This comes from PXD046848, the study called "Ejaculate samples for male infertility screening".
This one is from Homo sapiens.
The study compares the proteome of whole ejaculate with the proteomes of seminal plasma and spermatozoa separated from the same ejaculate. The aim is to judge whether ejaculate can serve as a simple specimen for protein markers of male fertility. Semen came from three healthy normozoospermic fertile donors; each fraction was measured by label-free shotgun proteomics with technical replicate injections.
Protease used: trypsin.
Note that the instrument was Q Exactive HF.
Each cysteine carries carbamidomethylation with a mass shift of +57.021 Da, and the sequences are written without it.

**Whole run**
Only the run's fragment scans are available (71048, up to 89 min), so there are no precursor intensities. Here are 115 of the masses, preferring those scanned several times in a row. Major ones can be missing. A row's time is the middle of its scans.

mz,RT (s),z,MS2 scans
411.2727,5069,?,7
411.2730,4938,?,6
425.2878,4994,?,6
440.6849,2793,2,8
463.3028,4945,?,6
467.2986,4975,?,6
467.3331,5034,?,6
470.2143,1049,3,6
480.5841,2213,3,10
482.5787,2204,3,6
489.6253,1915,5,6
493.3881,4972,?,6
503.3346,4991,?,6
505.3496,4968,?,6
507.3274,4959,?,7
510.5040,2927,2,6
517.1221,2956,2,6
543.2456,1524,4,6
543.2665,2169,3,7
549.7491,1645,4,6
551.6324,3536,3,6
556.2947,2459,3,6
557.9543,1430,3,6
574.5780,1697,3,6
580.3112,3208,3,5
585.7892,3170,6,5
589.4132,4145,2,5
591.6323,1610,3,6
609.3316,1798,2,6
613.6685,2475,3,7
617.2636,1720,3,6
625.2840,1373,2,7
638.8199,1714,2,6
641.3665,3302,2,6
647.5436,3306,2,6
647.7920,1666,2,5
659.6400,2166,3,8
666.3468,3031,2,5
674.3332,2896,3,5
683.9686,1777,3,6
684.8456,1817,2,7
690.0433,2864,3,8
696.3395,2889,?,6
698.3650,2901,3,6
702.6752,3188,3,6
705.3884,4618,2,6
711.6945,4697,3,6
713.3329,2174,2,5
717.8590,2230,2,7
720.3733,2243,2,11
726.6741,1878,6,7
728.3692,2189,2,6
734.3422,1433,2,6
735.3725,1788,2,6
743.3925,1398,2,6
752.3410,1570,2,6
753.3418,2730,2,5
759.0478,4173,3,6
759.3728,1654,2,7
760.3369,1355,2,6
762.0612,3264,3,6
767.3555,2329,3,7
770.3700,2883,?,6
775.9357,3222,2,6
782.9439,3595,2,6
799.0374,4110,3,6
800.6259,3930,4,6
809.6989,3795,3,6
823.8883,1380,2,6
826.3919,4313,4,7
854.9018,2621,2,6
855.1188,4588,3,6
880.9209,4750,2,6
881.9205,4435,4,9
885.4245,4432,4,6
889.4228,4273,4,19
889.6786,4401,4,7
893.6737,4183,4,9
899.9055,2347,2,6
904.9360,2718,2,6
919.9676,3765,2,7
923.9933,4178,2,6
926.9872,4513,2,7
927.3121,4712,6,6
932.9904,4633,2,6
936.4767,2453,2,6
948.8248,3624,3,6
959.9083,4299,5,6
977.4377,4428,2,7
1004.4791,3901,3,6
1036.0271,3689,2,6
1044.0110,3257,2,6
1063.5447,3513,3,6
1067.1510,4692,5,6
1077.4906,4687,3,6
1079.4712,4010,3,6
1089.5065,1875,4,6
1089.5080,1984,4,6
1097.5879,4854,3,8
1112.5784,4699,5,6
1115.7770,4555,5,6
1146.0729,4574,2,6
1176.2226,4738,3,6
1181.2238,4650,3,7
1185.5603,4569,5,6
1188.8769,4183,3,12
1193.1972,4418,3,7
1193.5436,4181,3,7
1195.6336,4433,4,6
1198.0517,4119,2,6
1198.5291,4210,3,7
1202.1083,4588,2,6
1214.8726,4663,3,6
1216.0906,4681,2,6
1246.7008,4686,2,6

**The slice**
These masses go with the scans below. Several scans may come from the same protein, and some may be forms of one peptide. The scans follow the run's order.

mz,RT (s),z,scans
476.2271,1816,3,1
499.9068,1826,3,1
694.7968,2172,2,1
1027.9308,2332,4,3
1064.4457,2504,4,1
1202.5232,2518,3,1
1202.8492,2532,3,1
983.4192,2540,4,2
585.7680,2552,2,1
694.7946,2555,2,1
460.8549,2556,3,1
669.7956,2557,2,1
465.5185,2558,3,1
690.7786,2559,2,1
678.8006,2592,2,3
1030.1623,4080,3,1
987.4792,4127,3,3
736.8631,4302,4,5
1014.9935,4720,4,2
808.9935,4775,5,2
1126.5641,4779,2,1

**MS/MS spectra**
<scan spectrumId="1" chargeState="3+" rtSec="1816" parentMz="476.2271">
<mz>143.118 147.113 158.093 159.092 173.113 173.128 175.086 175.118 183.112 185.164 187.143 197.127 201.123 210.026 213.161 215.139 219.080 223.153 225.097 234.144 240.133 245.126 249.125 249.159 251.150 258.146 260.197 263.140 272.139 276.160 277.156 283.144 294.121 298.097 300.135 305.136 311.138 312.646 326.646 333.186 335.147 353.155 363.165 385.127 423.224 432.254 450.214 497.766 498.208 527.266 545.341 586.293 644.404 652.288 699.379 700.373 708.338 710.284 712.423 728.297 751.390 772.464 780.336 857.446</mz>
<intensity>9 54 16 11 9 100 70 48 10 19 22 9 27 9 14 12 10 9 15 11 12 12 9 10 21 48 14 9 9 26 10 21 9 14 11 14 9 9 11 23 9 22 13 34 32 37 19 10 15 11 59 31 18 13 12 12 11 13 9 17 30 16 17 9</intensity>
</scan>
Peak identities:
mz,ion
147.113,y1
258.146,y2-H2O
276.160,y2
300.135,b5(2+)
385.127,b3
423.224,y3
498.208,b4
586.293,y4
699.379,y5
710.284,b6-H2O
728.297,b6
Rank 1: SCHLTELYFEK (99%)

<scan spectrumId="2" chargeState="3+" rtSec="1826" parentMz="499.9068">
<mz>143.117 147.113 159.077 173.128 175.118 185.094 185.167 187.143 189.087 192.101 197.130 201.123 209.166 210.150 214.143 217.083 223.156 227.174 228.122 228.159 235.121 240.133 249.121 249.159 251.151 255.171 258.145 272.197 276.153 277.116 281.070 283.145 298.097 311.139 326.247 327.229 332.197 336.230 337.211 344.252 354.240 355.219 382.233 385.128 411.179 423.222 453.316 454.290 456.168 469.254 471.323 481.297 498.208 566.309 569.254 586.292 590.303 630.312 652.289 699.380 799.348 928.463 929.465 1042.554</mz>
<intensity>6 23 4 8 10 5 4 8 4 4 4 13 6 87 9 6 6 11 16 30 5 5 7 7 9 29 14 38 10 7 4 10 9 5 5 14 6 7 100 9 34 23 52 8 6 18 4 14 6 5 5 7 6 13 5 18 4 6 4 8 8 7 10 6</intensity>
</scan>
Against scan 1, this peptide measures about 71.04 Da heavier. Recurring here: scan 1's y1, y2, y3, y4 and y5. Moved by the same mass: scan 1's b3 to 456.168 (b4 here), b4 to 569.254 (b5 here), b6 to 799.348 (b7 here).
Peak identities:
mz,ion
147.113,y1
159.077,b2
258.145,y2-H2O
276.153,y2
423.222,y3
456.168,b4
569.254,b5
586.292,y4
590.303,y9(2+)
652.289,b6-H2O
699.380,y5
799.348,b7
929.465,y7
1042.554,y8
Rank 1: ASCHLTELYFEK (99%)

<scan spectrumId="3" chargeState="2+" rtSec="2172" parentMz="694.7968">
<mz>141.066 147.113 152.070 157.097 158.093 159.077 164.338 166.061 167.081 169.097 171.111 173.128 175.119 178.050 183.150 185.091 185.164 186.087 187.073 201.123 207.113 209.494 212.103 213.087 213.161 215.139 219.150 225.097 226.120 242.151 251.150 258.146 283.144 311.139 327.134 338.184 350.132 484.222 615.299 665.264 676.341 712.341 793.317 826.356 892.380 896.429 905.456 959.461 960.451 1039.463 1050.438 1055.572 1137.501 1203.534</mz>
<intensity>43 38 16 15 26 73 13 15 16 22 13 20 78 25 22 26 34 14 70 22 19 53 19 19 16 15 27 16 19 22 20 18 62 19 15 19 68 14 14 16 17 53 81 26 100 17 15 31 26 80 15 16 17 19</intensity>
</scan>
Peak identities:
mz,ion
158.093,y1-NH3
159.077,a2
175.119,y1
187.073,b2
338.184,y2
350.132,b3
484.222,y3-NH3
793.317,y5
892.380,y6
1039.463,y7
Rank 1: GEYFVEM(diox)YYR (90%)

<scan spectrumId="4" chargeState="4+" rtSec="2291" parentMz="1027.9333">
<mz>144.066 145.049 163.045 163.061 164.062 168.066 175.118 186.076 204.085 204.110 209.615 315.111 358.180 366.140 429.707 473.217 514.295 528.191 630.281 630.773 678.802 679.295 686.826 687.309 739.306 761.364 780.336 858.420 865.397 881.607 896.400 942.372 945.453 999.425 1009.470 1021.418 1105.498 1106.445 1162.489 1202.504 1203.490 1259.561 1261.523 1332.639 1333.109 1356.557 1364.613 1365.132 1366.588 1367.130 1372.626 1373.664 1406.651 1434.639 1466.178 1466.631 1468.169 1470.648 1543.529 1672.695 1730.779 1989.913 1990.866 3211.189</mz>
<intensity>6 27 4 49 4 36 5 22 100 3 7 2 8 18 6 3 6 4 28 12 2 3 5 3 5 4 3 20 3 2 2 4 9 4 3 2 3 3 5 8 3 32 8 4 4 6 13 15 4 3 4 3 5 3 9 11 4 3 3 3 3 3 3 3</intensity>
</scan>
Peak identities:
mz,ion
144.066,HexNAc fragment oxonium
168.066,HexNAc-2H2O oxonium
175.118,y1
186.076,HexNAc-H2O oxonium
204.085,HexNAc oxonium
315.111,int. PGC
358.180,int. PYP
366.140,HexHexNAc oxonium
429.707,y7(2+)
514.295,y4
528.191,Hex2HexNAc oxonium
630.281,y11(2+)
678.802,b11(2+)
686.826,y12(2+)
739.306,b6
761.364,y6
858.420,y7
865.397,y15(2+)
945.453,y8
999.425,b8
1105.498,y9
1162.489,y10
1259.561,y11
1364.613,Y0(2+)
1372.626,y12
1466.178,Y1(2+)
1989.913,y17
Rank 1: N(HexNAc2Hex6)ETQHEPYPLM(ox)LPGCSPSCPLER selected as M+2 (90%)

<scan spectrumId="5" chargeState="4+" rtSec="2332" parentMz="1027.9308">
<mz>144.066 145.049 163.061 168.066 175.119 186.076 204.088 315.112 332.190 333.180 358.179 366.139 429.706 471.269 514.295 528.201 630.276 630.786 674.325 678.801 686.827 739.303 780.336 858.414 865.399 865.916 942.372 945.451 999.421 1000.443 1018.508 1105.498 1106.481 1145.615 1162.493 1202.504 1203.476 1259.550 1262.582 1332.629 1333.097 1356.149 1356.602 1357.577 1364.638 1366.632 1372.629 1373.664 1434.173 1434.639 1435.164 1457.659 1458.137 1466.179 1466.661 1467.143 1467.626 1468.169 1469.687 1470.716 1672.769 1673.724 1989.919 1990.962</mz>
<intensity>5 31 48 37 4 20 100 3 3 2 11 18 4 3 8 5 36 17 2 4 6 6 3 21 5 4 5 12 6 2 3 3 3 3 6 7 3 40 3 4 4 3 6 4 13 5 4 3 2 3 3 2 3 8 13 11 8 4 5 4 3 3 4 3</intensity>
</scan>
Peak identities:
mz,ion
144.066,HexNAc fragment oxonium
168.066,HexNAc-2H2O oxonium
175.119,y1
186.076,HexNAc-H2O oxonium
204.088,HexNAc oxonium
315.112,int. PGC
358.179,int. PLM(ox)
366.139,HexHexNAc oxonium
429.706,y7(2+)
514.295,y4
528.201,Hex2HexNAc oxonium
630.276,y11(2+)
674.325,y5
678.801,b11(2+)
686.827,y12(2+)
739.303,b6
858.414,y7
865.399,y15(2+)
945.451,y8
999.421,b8
1105.498,y9
1162.493,y10
1259.550,y11
1356.602,b11
1364.638,Y0(2+)
1372.629,y12
1466.179,Y1(2+)
1469.687,b12
1989.919,y17
Rank 1: N(HexNAc2Hex6)ETQHEPYPLM(ox)LPGCSPSCPLER selected as M+2 (90%)

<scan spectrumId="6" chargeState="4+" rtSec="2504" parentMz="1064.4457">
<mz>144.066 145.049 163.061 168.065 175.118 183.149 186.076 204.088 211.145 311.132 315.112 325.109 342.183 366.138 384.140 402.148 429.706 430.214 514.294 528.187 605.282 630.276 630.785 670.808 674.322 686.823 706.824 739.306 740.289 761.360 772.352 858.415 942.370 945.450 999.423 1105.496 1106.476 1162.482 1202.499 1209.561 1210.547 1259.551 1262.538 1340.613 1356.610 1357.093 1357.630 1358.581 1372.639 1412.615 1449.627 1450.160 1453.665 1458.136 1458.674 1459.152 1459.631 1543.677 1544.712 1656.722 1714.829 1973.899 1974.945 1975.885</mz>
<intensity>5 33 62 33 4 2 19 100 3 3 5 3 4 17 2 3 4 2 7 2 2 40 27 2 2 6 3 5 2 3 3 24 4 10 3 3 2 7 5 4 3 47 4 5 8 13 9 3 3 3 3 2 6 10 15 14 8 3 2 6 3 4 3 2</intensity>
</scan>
Peak identities:
mz,ion
144.066,HexNAc fragment oxonium
168.065,HexNAc-2H2O oxonium
175.118,y1
183.149,int. PL-CO
186.076,HexNAc-H2O oxonium
204.088,HexNAc oxonium
211.145,int. PL
315.112,int. PGC
342.183,int. PLM
366.138,HexHexNAc oxonium
429.706,y7(2+)
514.294,y4
528.187,Hex2HexNAc oxonium
605.282,b10(2+)
630.276,y11(2+)
670.808,b11(2+)
674.322,y5
686.823,y12(2+)
739.306,b6
761.360,y6
858.415,y7
945.450,y8
999.423,b8
1105.496,y9
1162.482,y10
1209.561,b10
1259.551,y11
1340.613,b11
1356.610,Y0(2+)
1372.639,y12
1453.665,b12
1458.136,Y1(2+)
1973.899,y17
Rank 1: N(HexNAc2Hex7)ETQHEPYPLMLPGCSPSCPLER selected as M+2 (90%)

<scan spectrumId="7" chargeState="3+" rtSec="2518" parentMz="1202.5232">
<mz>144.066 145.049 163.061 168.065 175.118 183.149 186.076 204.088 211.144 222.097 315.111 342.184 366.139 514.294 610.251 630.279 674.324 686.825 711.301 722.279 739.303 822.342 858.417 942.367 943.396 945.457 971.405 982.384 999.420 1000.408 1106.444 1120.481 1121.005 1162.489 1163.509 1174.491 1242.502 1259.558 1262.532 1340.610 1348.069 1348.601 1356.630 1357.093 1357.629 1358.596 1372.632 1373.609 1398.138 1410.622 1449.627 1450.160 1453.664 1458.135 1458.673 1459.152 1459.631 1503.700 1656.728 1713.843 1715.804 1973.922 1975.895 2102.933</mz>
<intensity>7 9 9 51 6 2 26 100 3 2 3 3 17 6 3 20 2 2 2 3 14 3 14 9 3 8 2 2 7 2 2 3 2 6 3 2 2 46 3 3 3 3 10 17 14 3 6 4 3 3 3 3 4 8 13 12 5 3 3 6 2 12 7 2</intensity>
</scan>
Peak identities:
mz,ion
144.066,HexNAc fragment oxonium
168.065,HexNAc-2H2O oxonium
175.118,y1
183.149,int. PL-CO
186.076,HexNAc-H2O oxonium
204.088,HexNAc oxonium
211.144,int. PL
315.111,int. PGC
342.184,int. PLM
366.139,HexHexNAc oxonium
514.294,y4
610.251,b5
630.279,y11(2+)
674.324,y5
686.825,y12(2+)
711.301,a6
722.279,b6-NH3
739.303,b6
858.417,y7
945.457,y8
982.384,b8-NH3
999.420,b8
1162.489,y10
1242.502,y11-NH3
1259.558,y11
1340.610,b11
1356.630,Y0(2+)
1372.632,y12
1453.664,b12
1458.135,Y1(2+)
1503.700,y13
1713.843,y15
1973.922,y17
2102.933,y18
Rank 1: N(HexNAc2Hex3)ETQHEPYPLMLPGCSPSCPLER selected as M+1 (90%)

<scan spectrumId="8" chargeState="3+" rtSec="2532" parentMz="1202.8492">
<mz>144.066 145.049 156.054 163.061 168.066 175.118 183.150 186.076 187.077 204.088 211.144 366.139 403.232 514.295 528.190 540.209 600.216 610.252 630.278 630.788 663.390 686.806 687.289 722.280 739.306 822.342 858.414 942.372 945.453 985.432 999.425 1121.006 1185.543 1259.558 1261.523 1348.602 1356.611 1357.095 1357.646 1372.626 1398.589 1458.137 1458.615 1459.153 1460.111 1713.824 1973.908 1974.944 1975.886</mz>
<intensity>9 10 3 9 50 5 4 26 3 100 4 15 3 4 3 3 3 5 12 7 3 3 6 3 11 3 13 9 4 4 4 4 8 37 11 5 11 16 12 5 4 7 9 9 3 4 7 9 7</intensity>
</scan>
Peak identities:
mz,ion
144.066,HexNAc fragment oxonium
168.066,HexNAc-2H2O oxonium
175.118,y1
183.150,int. PL-CO
186.076,HexNAc-H2O oxonium
187.077,HexNAc-H2O oxonium iso1
204.088,HexNAc oxonium
211.144,int. PL
366.139,HexHexNAc oxonium
514.295,y4
528.190,Hex2HexNAc oxonium
610.252,b5
630.278,y11(2+)
722.280,b6-NH3
739.306,b6
858.414,y7
945.453,y8
999.425,b8
1259.558,y11
1356.611,Y0(2+)
1372.626,y12
1458.137,Y1(2+)
1713.824,y15
1973.908,y17
Rank 1: N(HexNAc2Hex3)ETQHEPYPLMLPGCSPSCPLER selected as M+2 (90%)

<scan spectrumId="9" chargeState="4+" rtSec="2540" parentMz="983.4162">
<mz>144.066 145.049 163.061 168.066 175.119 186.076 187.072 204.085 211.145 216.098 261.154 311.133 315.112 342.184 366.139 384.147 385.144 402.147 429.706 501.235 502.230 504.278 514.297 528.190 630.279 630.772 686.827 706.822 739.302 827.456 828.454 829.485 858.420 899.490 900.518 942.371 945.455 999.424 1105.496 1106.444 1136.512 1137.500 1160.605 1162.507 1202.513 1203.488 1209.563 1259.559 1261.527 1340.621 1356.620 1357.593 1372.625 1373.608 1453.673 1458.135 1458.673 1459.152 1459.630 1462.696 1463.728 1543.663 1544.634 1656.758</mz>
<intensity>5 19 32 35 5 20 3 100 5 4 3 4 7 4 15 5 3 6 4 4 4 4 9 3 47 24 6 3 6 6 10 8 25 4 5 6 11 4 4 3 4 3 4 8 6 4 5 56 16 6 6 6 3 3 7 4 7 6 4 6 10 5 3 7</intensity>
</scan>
Peak identities:
mz,ion
144.066,HexNAc fragment oxonium
168.066,HexNAc-2H2O oxonium
175.119,y1
186.076,HexNAc-H2O oxonium
204.085,HexNAc oxonium
211.145,int. PL
216.098,a2
315.112,int. PGC
366.139,HexHexNAc oxonium
402.147,int. PGCS
429.706,y7(2+)
514.297,y4
528.190,Hex2HexNAc oxonium
630.279,y11(2+)
686.827,y12(2+)
739.302,b6
858.420,y7
945.455,y8
999.424,b8
1105.496,y9
1162.507,y10
1209.563,b10
1259.559,y11
1356.620,Y0(2+)
1372.625,y12
1453.673,b12
1458.135,Y1(2+)
Rank 1: N(HexNAc2Hex5)ETQHEPYPLMLPGCSPSCPLER selected as M+2 (90%)

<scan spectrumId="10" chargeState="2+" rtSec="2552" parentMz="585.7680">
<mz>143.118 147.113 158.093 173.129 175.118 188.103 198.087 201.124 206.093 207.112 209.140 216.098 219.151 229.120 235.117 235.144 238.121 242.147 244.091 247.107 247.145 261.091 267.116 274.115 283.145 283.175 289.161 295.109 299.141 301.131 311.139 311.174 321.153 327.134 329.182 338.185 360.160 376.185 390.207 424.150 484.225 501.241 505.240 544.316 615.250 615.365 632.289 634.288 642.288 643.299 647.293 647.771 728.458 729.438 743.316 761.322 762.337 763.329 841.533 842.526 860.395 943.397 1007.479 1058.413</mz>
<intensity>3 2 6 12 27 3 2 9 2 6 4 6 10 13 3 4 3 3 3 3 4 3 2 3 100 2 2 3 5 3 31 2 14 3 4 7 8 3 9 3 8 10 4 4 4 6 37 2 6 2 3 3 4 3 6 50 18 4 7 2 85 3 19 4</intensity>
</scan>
Peak identities:
mz,ion
158.093,y1-NH3
175.118,y1
201.124,int. VE-CO
219.151,int. FV-CO
229.120,int. VE
247.145,int. FV
261.091,int. EM
267.116,int. MY-CO
283.145,a2
295.109,int. MY
299.141,int. YY-CO
311.139,b2
321.153,y2-NH3
327.134,int. YY
338.185,y2
360.160,int. VEM
376.185,int. FVE
424.150,int. EMY
484.225,y3-NH3
501.241,y3
615.250,y4-NH3
632.289,y4
743.316,y5-H2O
761.322,y5
860.395,y6
1007.479,y7
Rank 1: YFVEMYYR (99%)

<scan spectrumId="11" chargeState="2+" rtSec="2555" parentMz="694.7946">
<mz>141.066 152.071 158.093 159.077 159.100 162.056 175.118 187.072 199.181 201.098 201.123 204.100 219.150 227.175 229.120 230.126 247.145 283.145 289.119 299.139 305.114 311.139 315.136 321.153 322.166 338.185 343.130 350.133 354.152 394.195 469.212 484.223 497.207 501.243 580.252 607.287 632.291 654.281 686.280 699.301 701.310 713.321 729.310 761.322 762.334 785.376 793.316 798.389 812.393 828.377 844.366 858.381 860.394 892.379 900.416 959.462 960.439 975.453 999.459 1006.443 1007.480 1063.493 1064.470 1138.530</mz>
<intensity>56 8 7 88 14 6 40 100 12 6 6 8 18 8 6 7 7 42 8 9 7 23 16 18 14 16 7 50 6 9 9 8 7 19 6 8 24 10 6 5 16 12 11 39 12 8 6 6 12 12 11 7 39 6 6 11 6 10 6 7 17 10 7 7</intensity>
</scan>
Peak identities: no assignments
Rank 1: no confident match

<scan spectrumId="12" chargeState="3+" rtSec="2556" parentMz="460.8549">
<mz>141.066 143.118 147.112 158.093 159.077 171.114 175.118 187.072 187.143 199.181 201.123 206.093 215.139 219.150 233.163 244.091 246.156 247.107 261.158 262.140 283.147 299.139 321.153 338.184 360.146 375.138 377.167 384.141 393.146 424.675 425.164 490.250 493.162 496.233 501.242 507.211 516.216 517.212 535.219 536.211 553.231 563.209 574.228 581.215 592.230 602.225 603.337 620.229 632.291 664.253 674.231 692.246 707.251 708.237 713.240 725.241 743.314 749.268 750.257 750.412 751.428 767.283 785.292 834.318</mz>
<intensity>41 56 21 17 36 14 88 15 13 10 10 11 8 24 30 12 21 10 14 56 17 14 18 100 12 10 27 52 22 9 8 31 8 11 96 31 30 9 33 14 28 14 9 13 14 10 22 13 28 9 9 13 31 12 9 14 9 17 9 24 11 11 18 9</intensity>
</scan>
Against scan 3, the neutral mass is about 8.04 Da lighter. Shared peaks include scan 3's b2, y1 and y2. Moved by the same mass: that scan's y5 to 785.292.
Peak identities:
mz,ion
158.093,y1-NH3
159.077,a2
175.118,y1
187.072,b2
321.153,y2-NH3
338.184,y2
384.141,y5-H2O(2+)
393.146,y5(2+)
501.242,y3
507.211,y7-H2O(2+)
516.216,y7(2+)
563.209,int. YFVE(al)
632.291,y4
749.268,b6
767.283,y5-H2O
785.292,y5
Rank 1: GEYFVEMYYR with an aluminium ion in place of three protons (+23.958 Da) (unlocalised) (90%)

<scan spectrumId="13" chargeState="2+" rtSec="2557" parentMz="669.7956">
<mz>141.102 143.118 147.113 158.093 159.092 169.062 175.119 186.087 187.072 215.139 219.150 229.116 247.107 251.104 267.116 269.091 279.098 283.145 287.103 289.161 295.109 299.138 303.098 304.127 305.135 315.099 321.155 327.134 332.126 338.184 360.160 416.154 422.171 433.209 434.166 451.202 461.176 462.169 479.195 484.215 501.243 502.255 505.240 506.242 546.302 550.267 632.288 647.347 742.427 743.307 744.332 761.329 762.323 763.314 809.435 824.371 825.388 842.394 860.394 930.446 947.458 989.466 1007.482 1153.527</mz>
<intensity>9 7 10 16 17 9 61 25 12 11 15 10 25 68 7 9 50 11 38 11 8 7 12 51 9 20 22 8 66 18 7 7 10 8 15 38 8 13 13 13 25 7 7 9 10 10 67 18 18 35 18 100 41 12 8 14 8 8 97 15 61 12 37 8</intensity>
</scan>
Relative to scan 12, this peptide measures about 41.97 Da lighter. Shared peaks include that scan's y1, y2, y3 and y4.
Peak identities:
mz,ion
158.093,y1-NH3
169.062,b2
175.119,y1
299.138,int. YY-CO
304.127,a3
321.155,y2-NH3
327.134,int. YY
332.126,b3
338.184,y2
360.160,int. VEM
422.171,int. E(-h2o)YF
451.202,a4
461.176,b4-H2O
479.195,b4
484.215,y3-NH3
501.243,y3
632.288,y4
743.307,y5-H2O
761.329,y5
842.394,y6-H2O
860.394,y6
989.466,y7-H2O
1007.482,y7
Rank 1: GE(-h2o)YFVEMYYR (85%)

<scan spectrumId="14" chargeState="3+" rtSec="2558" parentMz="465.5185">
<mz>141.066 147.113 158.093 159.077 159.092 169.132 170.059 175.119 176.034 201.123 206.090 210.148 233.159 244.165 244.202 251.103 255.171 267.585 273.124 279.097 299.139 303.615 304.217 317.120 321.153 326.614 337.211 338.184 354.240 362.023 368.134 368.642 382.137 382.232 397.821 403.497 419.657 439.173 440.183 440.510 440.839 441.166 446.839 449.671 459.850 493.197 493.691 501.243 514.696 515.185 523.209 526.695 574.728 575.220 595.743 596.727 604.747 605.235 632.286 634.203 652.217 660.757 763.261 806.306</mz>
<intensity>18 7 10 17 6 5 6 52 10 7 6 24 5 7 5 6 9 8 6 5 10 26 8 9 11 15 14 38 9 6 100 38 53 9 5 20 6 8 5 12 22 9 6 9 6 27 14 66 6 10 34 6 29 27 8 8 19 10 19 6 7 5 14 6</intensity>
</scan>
Against scan 12, the neutral mass is about 13.99 Da heavier. Shared peaks include that scan's y1, y2, y3 and y4. Shifted by that mass, divided by the ion's charge: scan 12's b6 to 763.261, y7(2+) to 523.209.
Peak identities:
mz,ion
158.093,y1-NH3
159.077,a2
175.119,y1
321.153,y2-NH3
338.184,y2
403.497,y8(3+)
440.183,int. EYF
441.166,y6-NH3(2+)
449.671,y6(2+)
459.850,prec-NH3(3+)
501.243,y3
514.696,y7-NH3(2+)
523.209,y7(2+)
595.743,y8-H2O(2+)
604.747,y8(2+)
632.286,y4
660.757,y9-NH3(2+)
763.261,b6
Rank 1: GEYFVEMYYR and a calcium ion in place of two protons (+37.947 Da), position not fixed by the fragments (90%)

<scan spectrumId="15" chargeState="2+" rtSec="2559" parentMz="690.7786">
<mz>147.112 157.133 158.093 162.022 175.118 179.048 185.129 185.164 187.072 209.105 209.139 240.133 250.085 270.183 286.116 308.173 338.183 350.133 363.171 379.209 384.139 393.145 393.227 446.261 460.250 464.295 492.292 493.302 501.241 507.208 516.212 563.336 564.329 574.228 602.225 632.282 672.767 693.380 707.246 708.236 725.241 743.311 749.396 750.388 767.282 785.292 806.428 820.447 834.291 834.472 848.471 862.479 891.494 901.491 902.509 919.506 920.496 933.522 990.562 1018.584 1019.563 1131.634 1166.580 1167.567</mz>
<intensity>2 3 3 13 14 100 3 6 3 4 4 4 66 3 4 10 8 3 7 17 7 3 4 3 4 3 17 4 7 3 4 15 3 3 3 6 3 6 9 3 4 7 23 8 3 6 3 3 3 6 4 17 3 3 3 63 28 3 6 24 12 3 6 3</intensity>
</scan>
Peak identities:
mz,ion
158.093,y1-NH3
175.118,y1
187.072,b2
338.183,y2
350.133,b3
384.139,y5-H2O(2+)
393.145,y5(2+)
501.241,y3
507.208,y7-H2O(2+)
516.212,y7(2+)
632.282,y4
785.292,y5
Rank 1: GEYFVEMYYR with an aluminium ion in place of three protons (+23.958 Da) (unlocalised) (40%)

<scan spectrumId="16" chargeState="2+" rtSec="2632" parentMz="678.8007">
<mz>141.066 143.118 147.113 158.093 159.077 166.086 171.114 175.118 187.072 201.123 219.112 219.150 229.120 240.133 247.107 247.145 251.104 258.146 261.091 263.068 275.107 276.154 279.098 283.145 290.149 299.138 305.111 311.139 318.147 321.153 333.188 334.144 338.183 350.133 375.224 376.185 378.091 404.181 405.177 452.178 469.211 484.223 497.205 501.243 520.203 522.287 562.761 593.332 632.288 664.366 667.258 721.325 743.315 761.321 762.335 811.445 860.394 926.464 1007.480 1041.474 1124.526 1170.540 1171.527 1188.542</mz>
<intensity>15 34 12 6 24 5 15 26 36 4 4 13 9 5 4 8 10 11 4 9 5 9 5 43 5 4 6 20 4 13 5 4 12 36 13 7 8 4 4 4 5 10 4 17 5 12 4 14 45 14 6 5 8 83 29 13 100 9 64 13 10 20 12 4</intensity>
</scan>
Relative to scan 13, the neutral mass is about 18.01 Da heavier. Shared peaks include scan 13's y1, y2, y3, y4, y5, y6 and y7. Shifted by that mass: that scan's b2 to 187.072, b3 to 350.133, b4 to 497.205.
Peak identities:
mz,ion
158.093,y1-NH3
159.077,a2
175.118,y1
187.072,b2
201.123,int. VE-CO
219.150,int. FV-CO
229.120,int. VE
247.145,int. FV
261.091,int. EM
283.145,int. YF-CO
311.139,int. YF
321.153,y2-NH3
338.183,y2
350.133,b3
376.185,int. FVE
469.211,a4
484.223,y3-NH3
497.205,b4
501.243,y3
632.288,y4
743.315,y5-H2O
761.321,y5
860.394,y6
1007.480,y7
1170.540,y8
Rank 1: GEYFVEMYYR (99%)

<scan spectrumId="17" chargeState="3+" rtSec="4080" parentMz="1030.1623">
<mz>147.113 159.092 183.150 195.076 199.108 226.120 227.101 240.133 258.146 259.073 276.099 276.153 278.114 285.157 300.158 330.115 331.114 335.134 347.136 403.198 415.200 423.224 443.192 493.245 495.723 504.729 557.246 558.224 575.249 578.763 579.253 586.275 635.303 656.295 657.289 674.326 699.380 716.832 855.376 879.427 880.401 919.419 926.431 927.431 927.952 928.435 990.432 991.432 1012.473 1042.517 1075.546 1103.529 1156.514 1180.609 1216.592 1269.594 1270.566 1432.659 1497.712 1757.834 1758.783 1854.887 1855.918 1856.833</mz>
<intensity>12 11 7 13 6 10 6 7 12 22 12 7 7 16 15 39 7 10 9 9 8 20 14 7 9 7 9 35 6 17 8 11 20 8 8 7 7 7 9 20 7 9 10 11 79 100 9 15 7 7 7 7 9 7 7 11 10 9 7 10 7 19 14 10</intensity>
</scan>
Relative to scan 2, this peptide measures about 1590.77 Da heavier. The peaks in common include that scan's y1, y2, y3 and y5.
Peak identities:
mz,ion
147.113,y1
258.146,y2-H2O
259.073,b2-NH3
276.099,b2
276.153,y2
278.114,int. YN
285.157,int. NGL
300.158,int. ALD
330.115,b3-NH3
335.134,int. YNG
347.136,b3
423.224,y3
443.192,b4-NH3
557.246,b5-H2O
558.224,b5-NH3
575.249,b5
656.295,b6-H2O
657.289,b6-NH3
674.326,b6
699.380,y5
879.427,y14(2+)
919.419,y15-NH3(2+)
927.952,y15(2+)
990.432,b9-H2O
991.432,b9-NH3
1103.529,b10-H2O
1216.592,b11-H2O
1497.712,y12
1757.834,y14
1854.887,y15
Rank 1: QM(ox)ALDVYNGLLPPYASCHLTELYFEK (90%)

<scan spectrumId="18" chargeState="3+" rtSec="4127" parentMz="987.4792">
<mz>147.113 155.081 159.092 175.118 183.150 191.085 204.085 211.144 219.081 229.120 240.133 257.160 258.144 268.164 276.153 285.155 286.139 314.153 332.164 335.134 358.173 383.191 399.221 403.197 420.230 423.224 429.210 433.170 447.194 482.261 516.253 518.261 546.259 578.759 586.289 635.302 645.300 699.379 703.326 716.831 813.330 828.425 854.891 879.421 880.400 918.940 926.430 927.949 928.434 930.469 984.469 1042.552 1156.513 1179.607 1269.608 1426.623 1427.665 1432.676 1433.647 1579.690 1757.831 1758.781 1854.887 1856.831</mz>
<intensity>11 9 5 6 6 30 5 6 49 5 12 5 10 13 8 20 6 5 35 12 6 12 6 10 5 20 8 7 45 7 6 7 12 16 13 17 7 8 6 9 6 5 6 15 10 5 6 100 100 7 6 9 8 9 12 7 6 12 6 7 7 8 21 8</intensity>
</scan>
Compared with scan 17, this peptide measures about 128.05 Da lighter. The peaks in common include that scan's y1, y2, y3, y5, y14, y14(2+), y15 and y15(2+). Shifted by that mass: scan 17's b3 to 219.081 (b2 here), b5 to 447.194 (b4 here).
Peak identities:
mz,ion
147.113,y1
155.081,b2-CH4SO
183.150,int. LP-CO
191.085,a2
211.144,int. LP
219.081,b2
229.120,int. LD
258.144,y2-H2O
276.153,y2
285.155,int. NGL
314.153,b3-H2O
332.164,b3
335.134,int. YNG
423.224,y3
447.194,b4
482.261,b5-CH4SO
546.259,b5
586.289,y4
699.379,y5
828.425,y6
879.421,y14(2+)
880.400,b8
918.940,y15-H2O(2+)
927.949,y15(2+)
984.469,y16(2+)
1042.552,y8
1179.607,y9
1269.608,b22(2+)
1757.831,y14
1854.887,y15
Rank 1: M(ox)ALDVYNGLLPPYASCHLTELYFEK (99%)

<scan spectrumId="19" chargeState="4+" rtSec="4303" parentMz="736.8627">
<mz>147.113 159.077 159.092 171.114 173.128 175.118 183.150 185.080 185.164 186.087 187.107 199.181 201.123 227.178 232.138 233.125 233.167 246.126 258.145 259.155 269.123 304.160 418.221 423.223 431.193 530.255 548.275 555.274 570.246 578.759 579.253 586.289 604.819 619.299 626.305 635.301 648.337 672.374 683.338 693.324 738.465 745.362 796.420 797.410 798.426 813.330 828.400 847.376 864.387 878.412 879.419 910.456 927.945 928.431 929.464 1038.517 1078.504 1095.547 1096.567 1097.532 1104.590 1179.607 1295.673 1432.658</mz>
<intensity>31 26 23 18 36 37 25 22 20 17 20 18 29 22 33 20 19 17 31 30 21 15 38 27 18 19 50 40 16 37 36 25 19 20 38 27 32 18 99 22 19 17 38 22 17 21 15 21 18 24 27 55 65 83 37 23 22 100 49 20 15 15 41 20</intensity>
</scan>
Against scan 18, the neutral mass is about 15.99 Da lighter. Recurring here: that scan's y1, y3, y4, y9, y14(2+) and y15(2+). Shifted by that mass: scan 18's b4 to 431.193, b5 to 530.255, b8 to 864.387.
Peak identities:
mz,ion
147.113,y1
258.145,y2-H2O
423.223,y3
431.193,b4
530.255,b5
586.289,y4
693.324,b6
828.400,y6
847.376,b8-NH3
864.387,b8
879.419,y14(2+)
927.945,y15(2+)
929.464,y7
1179.607,y9
Rank 1: MALDVYNGLLPPYASCHLTELYFEK (99%)

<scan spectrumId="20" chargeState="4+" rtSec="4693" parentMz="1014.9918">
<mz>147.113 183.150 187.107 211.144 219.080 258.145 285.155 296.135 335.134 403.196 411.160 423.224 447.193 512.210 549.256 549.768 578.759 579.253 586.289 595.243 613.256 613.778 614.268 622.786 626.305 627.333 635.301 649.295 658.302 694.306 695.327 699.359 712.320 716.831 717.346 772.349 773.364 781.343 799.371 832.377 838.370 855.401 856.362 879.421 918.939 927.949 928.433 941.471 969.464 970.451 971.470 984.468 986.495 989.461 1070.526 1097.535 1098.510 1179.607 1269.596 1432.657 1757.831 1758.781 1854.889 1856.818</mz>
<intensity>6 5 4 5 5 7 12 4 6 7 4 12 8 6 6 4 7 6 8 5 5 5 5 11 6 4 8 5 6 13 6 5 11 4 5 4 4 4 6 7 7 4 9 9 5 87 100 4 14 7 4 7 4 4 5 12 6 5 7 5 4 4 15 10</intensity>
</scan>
Against scan 17, this peptide measures about 968.47 Da heavier. Recurring here: scan 17's y1, y3, y14, y14(2+), y15 and y15(2+).
Peak identities:
mz,ion
147.113,y1
183.150,int. LP-CO
187.107,int. VS
211.144,int. LP
219.080,int. M(ox)A
258.145,y2-H2O
285.155,int. NGL
296.135,b3
335.134,int. YNG
411.160,b4
423.224,y3
447.193,int. M(ox)ALD
512.210,b5
549.256,b11(2+)
586.289,y4
595.243,b6-H2O
613.256,b6
613.778,b12-H2O(2+)
614.268,b12-NH3(2+)
622.786,b12(2+)
649.295,b13-H2O(2+)
658.302,b13(2+)
694.306,b7-H2O
699.359,y5
712.320,b7
772.349,b15(2+)
781.343,b8-H2O
799.371,b8
838.370,b9-H2O
879.421,y14(2+)
918.939,y15-H2O(2+)
927.949,y15(2+)
941.471,a10
969.464,b10
984.468,y16(2+)
1097.535,b11
1179.607,y9
1757.831,y14
1854.889,y15
Rank 1: SAHDTTVSGLQM(ox)ALDVYNGLLPPYASCHLTELYFEK (99%)

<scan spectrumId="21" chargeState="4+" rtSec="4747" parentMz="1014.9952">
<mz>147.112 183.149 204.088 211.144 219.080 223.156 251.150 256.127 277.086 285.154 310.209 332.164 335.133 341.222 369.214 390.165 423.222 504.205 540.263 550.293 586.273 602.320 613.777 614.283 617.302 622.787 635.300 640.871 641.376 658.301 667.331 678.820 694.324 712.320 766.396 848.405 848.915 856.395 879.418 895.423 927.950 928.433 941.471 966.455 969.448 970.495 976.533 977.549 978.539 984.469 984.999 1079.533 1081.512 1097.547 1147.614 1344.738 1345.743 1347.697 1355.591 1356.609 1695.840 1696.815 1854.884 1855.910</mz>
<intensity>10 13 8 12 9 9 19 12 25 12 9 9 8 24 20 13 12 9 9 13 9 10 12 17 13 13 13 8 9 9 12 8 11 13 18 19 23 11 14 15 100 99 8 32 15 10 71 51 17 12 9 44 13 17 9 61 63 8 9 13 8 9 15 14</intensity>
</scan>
Same precursor as scan 20. Recurring here: scan 20's b12(2+), b13(2+), y1, y3, y14(2+), y15, y15(2+) and y16(2+).
Peak identities:
mz,ion
147.112,y1
285.154,int. NGL
332.164,int. M(ox)AL
335.133,int. YNG
423.222,y3
540.263,b11-H2O(2+)
613.777,b12-H2O(2+)
614.283,b12-H2O(2+) iso1
622.787,b12(2+)
658.301,b13(2+)
694.324,b7-H2O
712.320,b7
856.395,b9
879.418,y14(2+)
927.950,y15(2+)
941.471,a10
969.448,b10
984.469,y16(2+)
1079.533,b11-H2O
1854.884,y15
Rank 1: SAHDTTVSGLQM(ox)ALDVYNGLLPPYASCHLTELYFEK (90%)

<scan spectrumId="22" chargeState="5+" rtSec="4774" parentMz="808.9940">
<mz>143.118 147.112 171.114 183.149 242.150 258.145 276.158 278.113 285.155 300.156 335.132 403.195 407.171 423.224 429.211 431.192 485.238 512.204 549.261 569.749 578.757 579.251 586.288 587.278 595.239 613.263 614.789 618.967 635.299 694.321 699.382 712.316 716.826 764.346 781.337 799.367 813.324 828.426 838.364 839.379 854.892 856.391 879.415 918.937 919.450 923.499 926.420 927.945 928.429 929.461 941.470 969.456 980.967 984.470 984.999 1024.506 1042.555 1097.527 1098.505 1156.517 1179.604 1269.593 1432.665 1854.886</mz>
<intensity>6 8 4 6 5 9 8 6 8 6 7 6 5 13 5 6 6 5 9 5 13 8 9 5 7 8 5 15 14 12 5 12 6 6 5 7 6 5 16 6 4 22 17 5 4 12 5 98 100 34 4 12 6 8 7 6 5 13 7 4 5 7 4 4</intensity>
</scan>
Against scan 20, this peptide measures about 16.00 Da lighter. Recurring here: that scan's y1, y3, y4, y9, y14(2+), y15, y15(2+) and y16(2+). Shifted by that mass, divided by the ion's charge: that scan's b12(2+) to 614.789, b15(2+) to 764.346.
Peak identities:
mz,ion
143.118,int. GL-CO
147.112,y1
171.114,int. GL
242.150,int. LQ
258.145,y2-H2O
276.158,y2
278.113,int. YN
285.155,int. NGL
300.156,int. ALD
423.224,y3
485.238,b10(2+)
512.204,b5
549.261,b11(2+)
586.288,y4
595.239,b6-H2O
613.263,b6
614.789,b12(2+)
618.967,y15(3+)
694.321,b7-H2O
699.382,y5
712.316,b7
764.346,b15(2+)
781.337,b8-H2O
799.367,b8
828.426,y6
838.364,b9-H2O
856.391,b9
879.415,y14(2+)
918.937,y15-H2O(2+)
927.945,y15(2+)
929.461,y7
941.470,a10
969.456,b10
980.967,b19(2+)
984.470,y16(2+)
1042.555,y8
1097.527,b11
1179.604,y9
1854.886,y15
Rank 1: SAHDTTVSGLQMALDVYNGLLPPYASCHLTELYFEK (99%)

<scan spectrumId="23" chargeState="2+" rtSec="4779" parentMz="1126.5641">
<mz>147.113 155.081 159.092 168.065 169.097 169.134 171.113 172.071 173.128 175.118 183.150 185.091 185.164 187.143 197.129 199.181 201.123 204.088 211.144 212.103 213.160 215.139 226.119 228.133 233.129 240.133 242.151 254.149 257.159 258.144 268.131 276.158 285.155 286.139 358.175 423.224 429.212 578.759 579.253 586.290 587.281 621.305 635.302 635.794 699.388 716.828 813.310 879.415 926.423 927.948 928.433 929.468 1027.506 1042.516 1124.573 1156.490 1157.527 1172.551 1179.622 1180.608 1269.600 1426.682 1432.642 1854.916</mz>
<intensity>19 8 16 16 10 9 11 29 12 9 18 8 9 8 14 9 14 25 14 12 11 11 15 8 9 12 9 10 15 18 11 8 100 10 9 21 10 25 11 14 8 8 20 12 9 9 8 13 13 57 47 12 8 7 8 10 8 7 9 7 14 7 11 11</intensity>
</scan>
Relative to scan 19, the neutral mass is about 692.31 Da lighter. Recurring here: scan 19's y1, y3, y4, y7, y9, y14(2+) and y15(2+).
Peak identities:
mz,ion
147.113,y1
172.071,b2
257.159,a3
258.144,y2-H2O
268.131,b3-NH3
276.158,y2
285.155,b3
358.175,int. PPY
423.224,y3
429.212,int. PPYA
586.290,y4
879.415,y14(2+)
927.948,y15(2+)
929.468,y7
1179.622,y9
1426.682,y11
Rank 1: NGLLPPYASCHLTELYFEK (99%)

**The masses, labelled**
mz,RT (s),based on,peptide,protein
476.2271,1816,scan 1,SCHLTELYFEK,ACP3
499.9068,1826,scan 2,ASCHLTELYFEK,ACP3
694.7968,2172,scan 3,GEYFVEM(diox)YYR,ACP3
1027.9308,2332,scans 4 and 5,N(HexNAc2Hex6)ETQHEPYPLM(ox)LPGCSPSCPLER selected as M+2,ACP3
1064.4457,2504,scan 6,N(HexNAc2Hex7)ETQHEPYPLMLPGCSPSCPLER selected as M+2,ACP3
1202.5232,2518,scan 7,N(HexNAc2Hex3)ETQHEPYPLMLPGCSPSCPLER selected as M+1,ACP3
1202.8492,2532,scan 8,N(HexNAc2Hex3)ETQHEPYPLMLPGCSPSCPLER selected as M+2,ACP3
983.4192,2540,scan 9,N(HexNAc2Hex5)ETQHEPYPLMLPGCSPSCPLER selected as M+2,ACP3
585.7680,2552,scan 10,YFVEMYYR,ACP3
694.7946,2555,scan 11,unassigned,-
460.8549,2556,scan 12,GEYFVEMYYR + an aluminium ion in place of three protons (+23.958 Da) (site open),ACP3
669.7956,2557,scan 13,GE(-h2o)YFVEMYYR,ACP3
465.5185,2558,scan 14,GEYFVEMYYR with a calcium ion in place of two protons (+37.947 Da) (unlocalised),ACP3
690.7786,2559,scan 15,GEYFVEMYYR with an aluminium ion in place of three protons (+23.958 Da); the site is not settled (only a guess),"ACP3, if the peptide is right"
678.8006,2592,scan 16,GEYFVEMYYR,ACP3
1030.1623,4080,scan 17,QM(ox)ALDVYNGLLPPYASCHLTELYFEK,ACP3
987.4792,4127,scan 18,M(ox)ALDVYNGLLPPYASCHLTELYFEK,ACP3
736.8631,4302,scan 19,MALDVYNGLLPPYASCHLTELYFEK,ACP3
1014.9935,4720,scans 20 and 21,SAHDTTVSGLQM(ox)ALDVYNGLLPPYASCHLTELYFEK,ACP3
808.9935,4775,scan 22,SAHDTTVSGLQMALDVYNGLLPPYASCHLTELYFEK,ACP3
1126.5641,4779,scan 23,NGLLPPYASCHLTELYFEK,ACP3

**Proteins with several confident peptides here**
- Scans 1, 2, 3, 4, 5, 6, 7, 8, 9, 10, 12, 13, 14, 16, 17, 18, 19, 20, 21, 22 and 23: 9 peptides of Prostatic acid phosphatase (ACP3, P15309). These scans cover residues 287-355 of its 386 residues. Scan 15 may belong here too.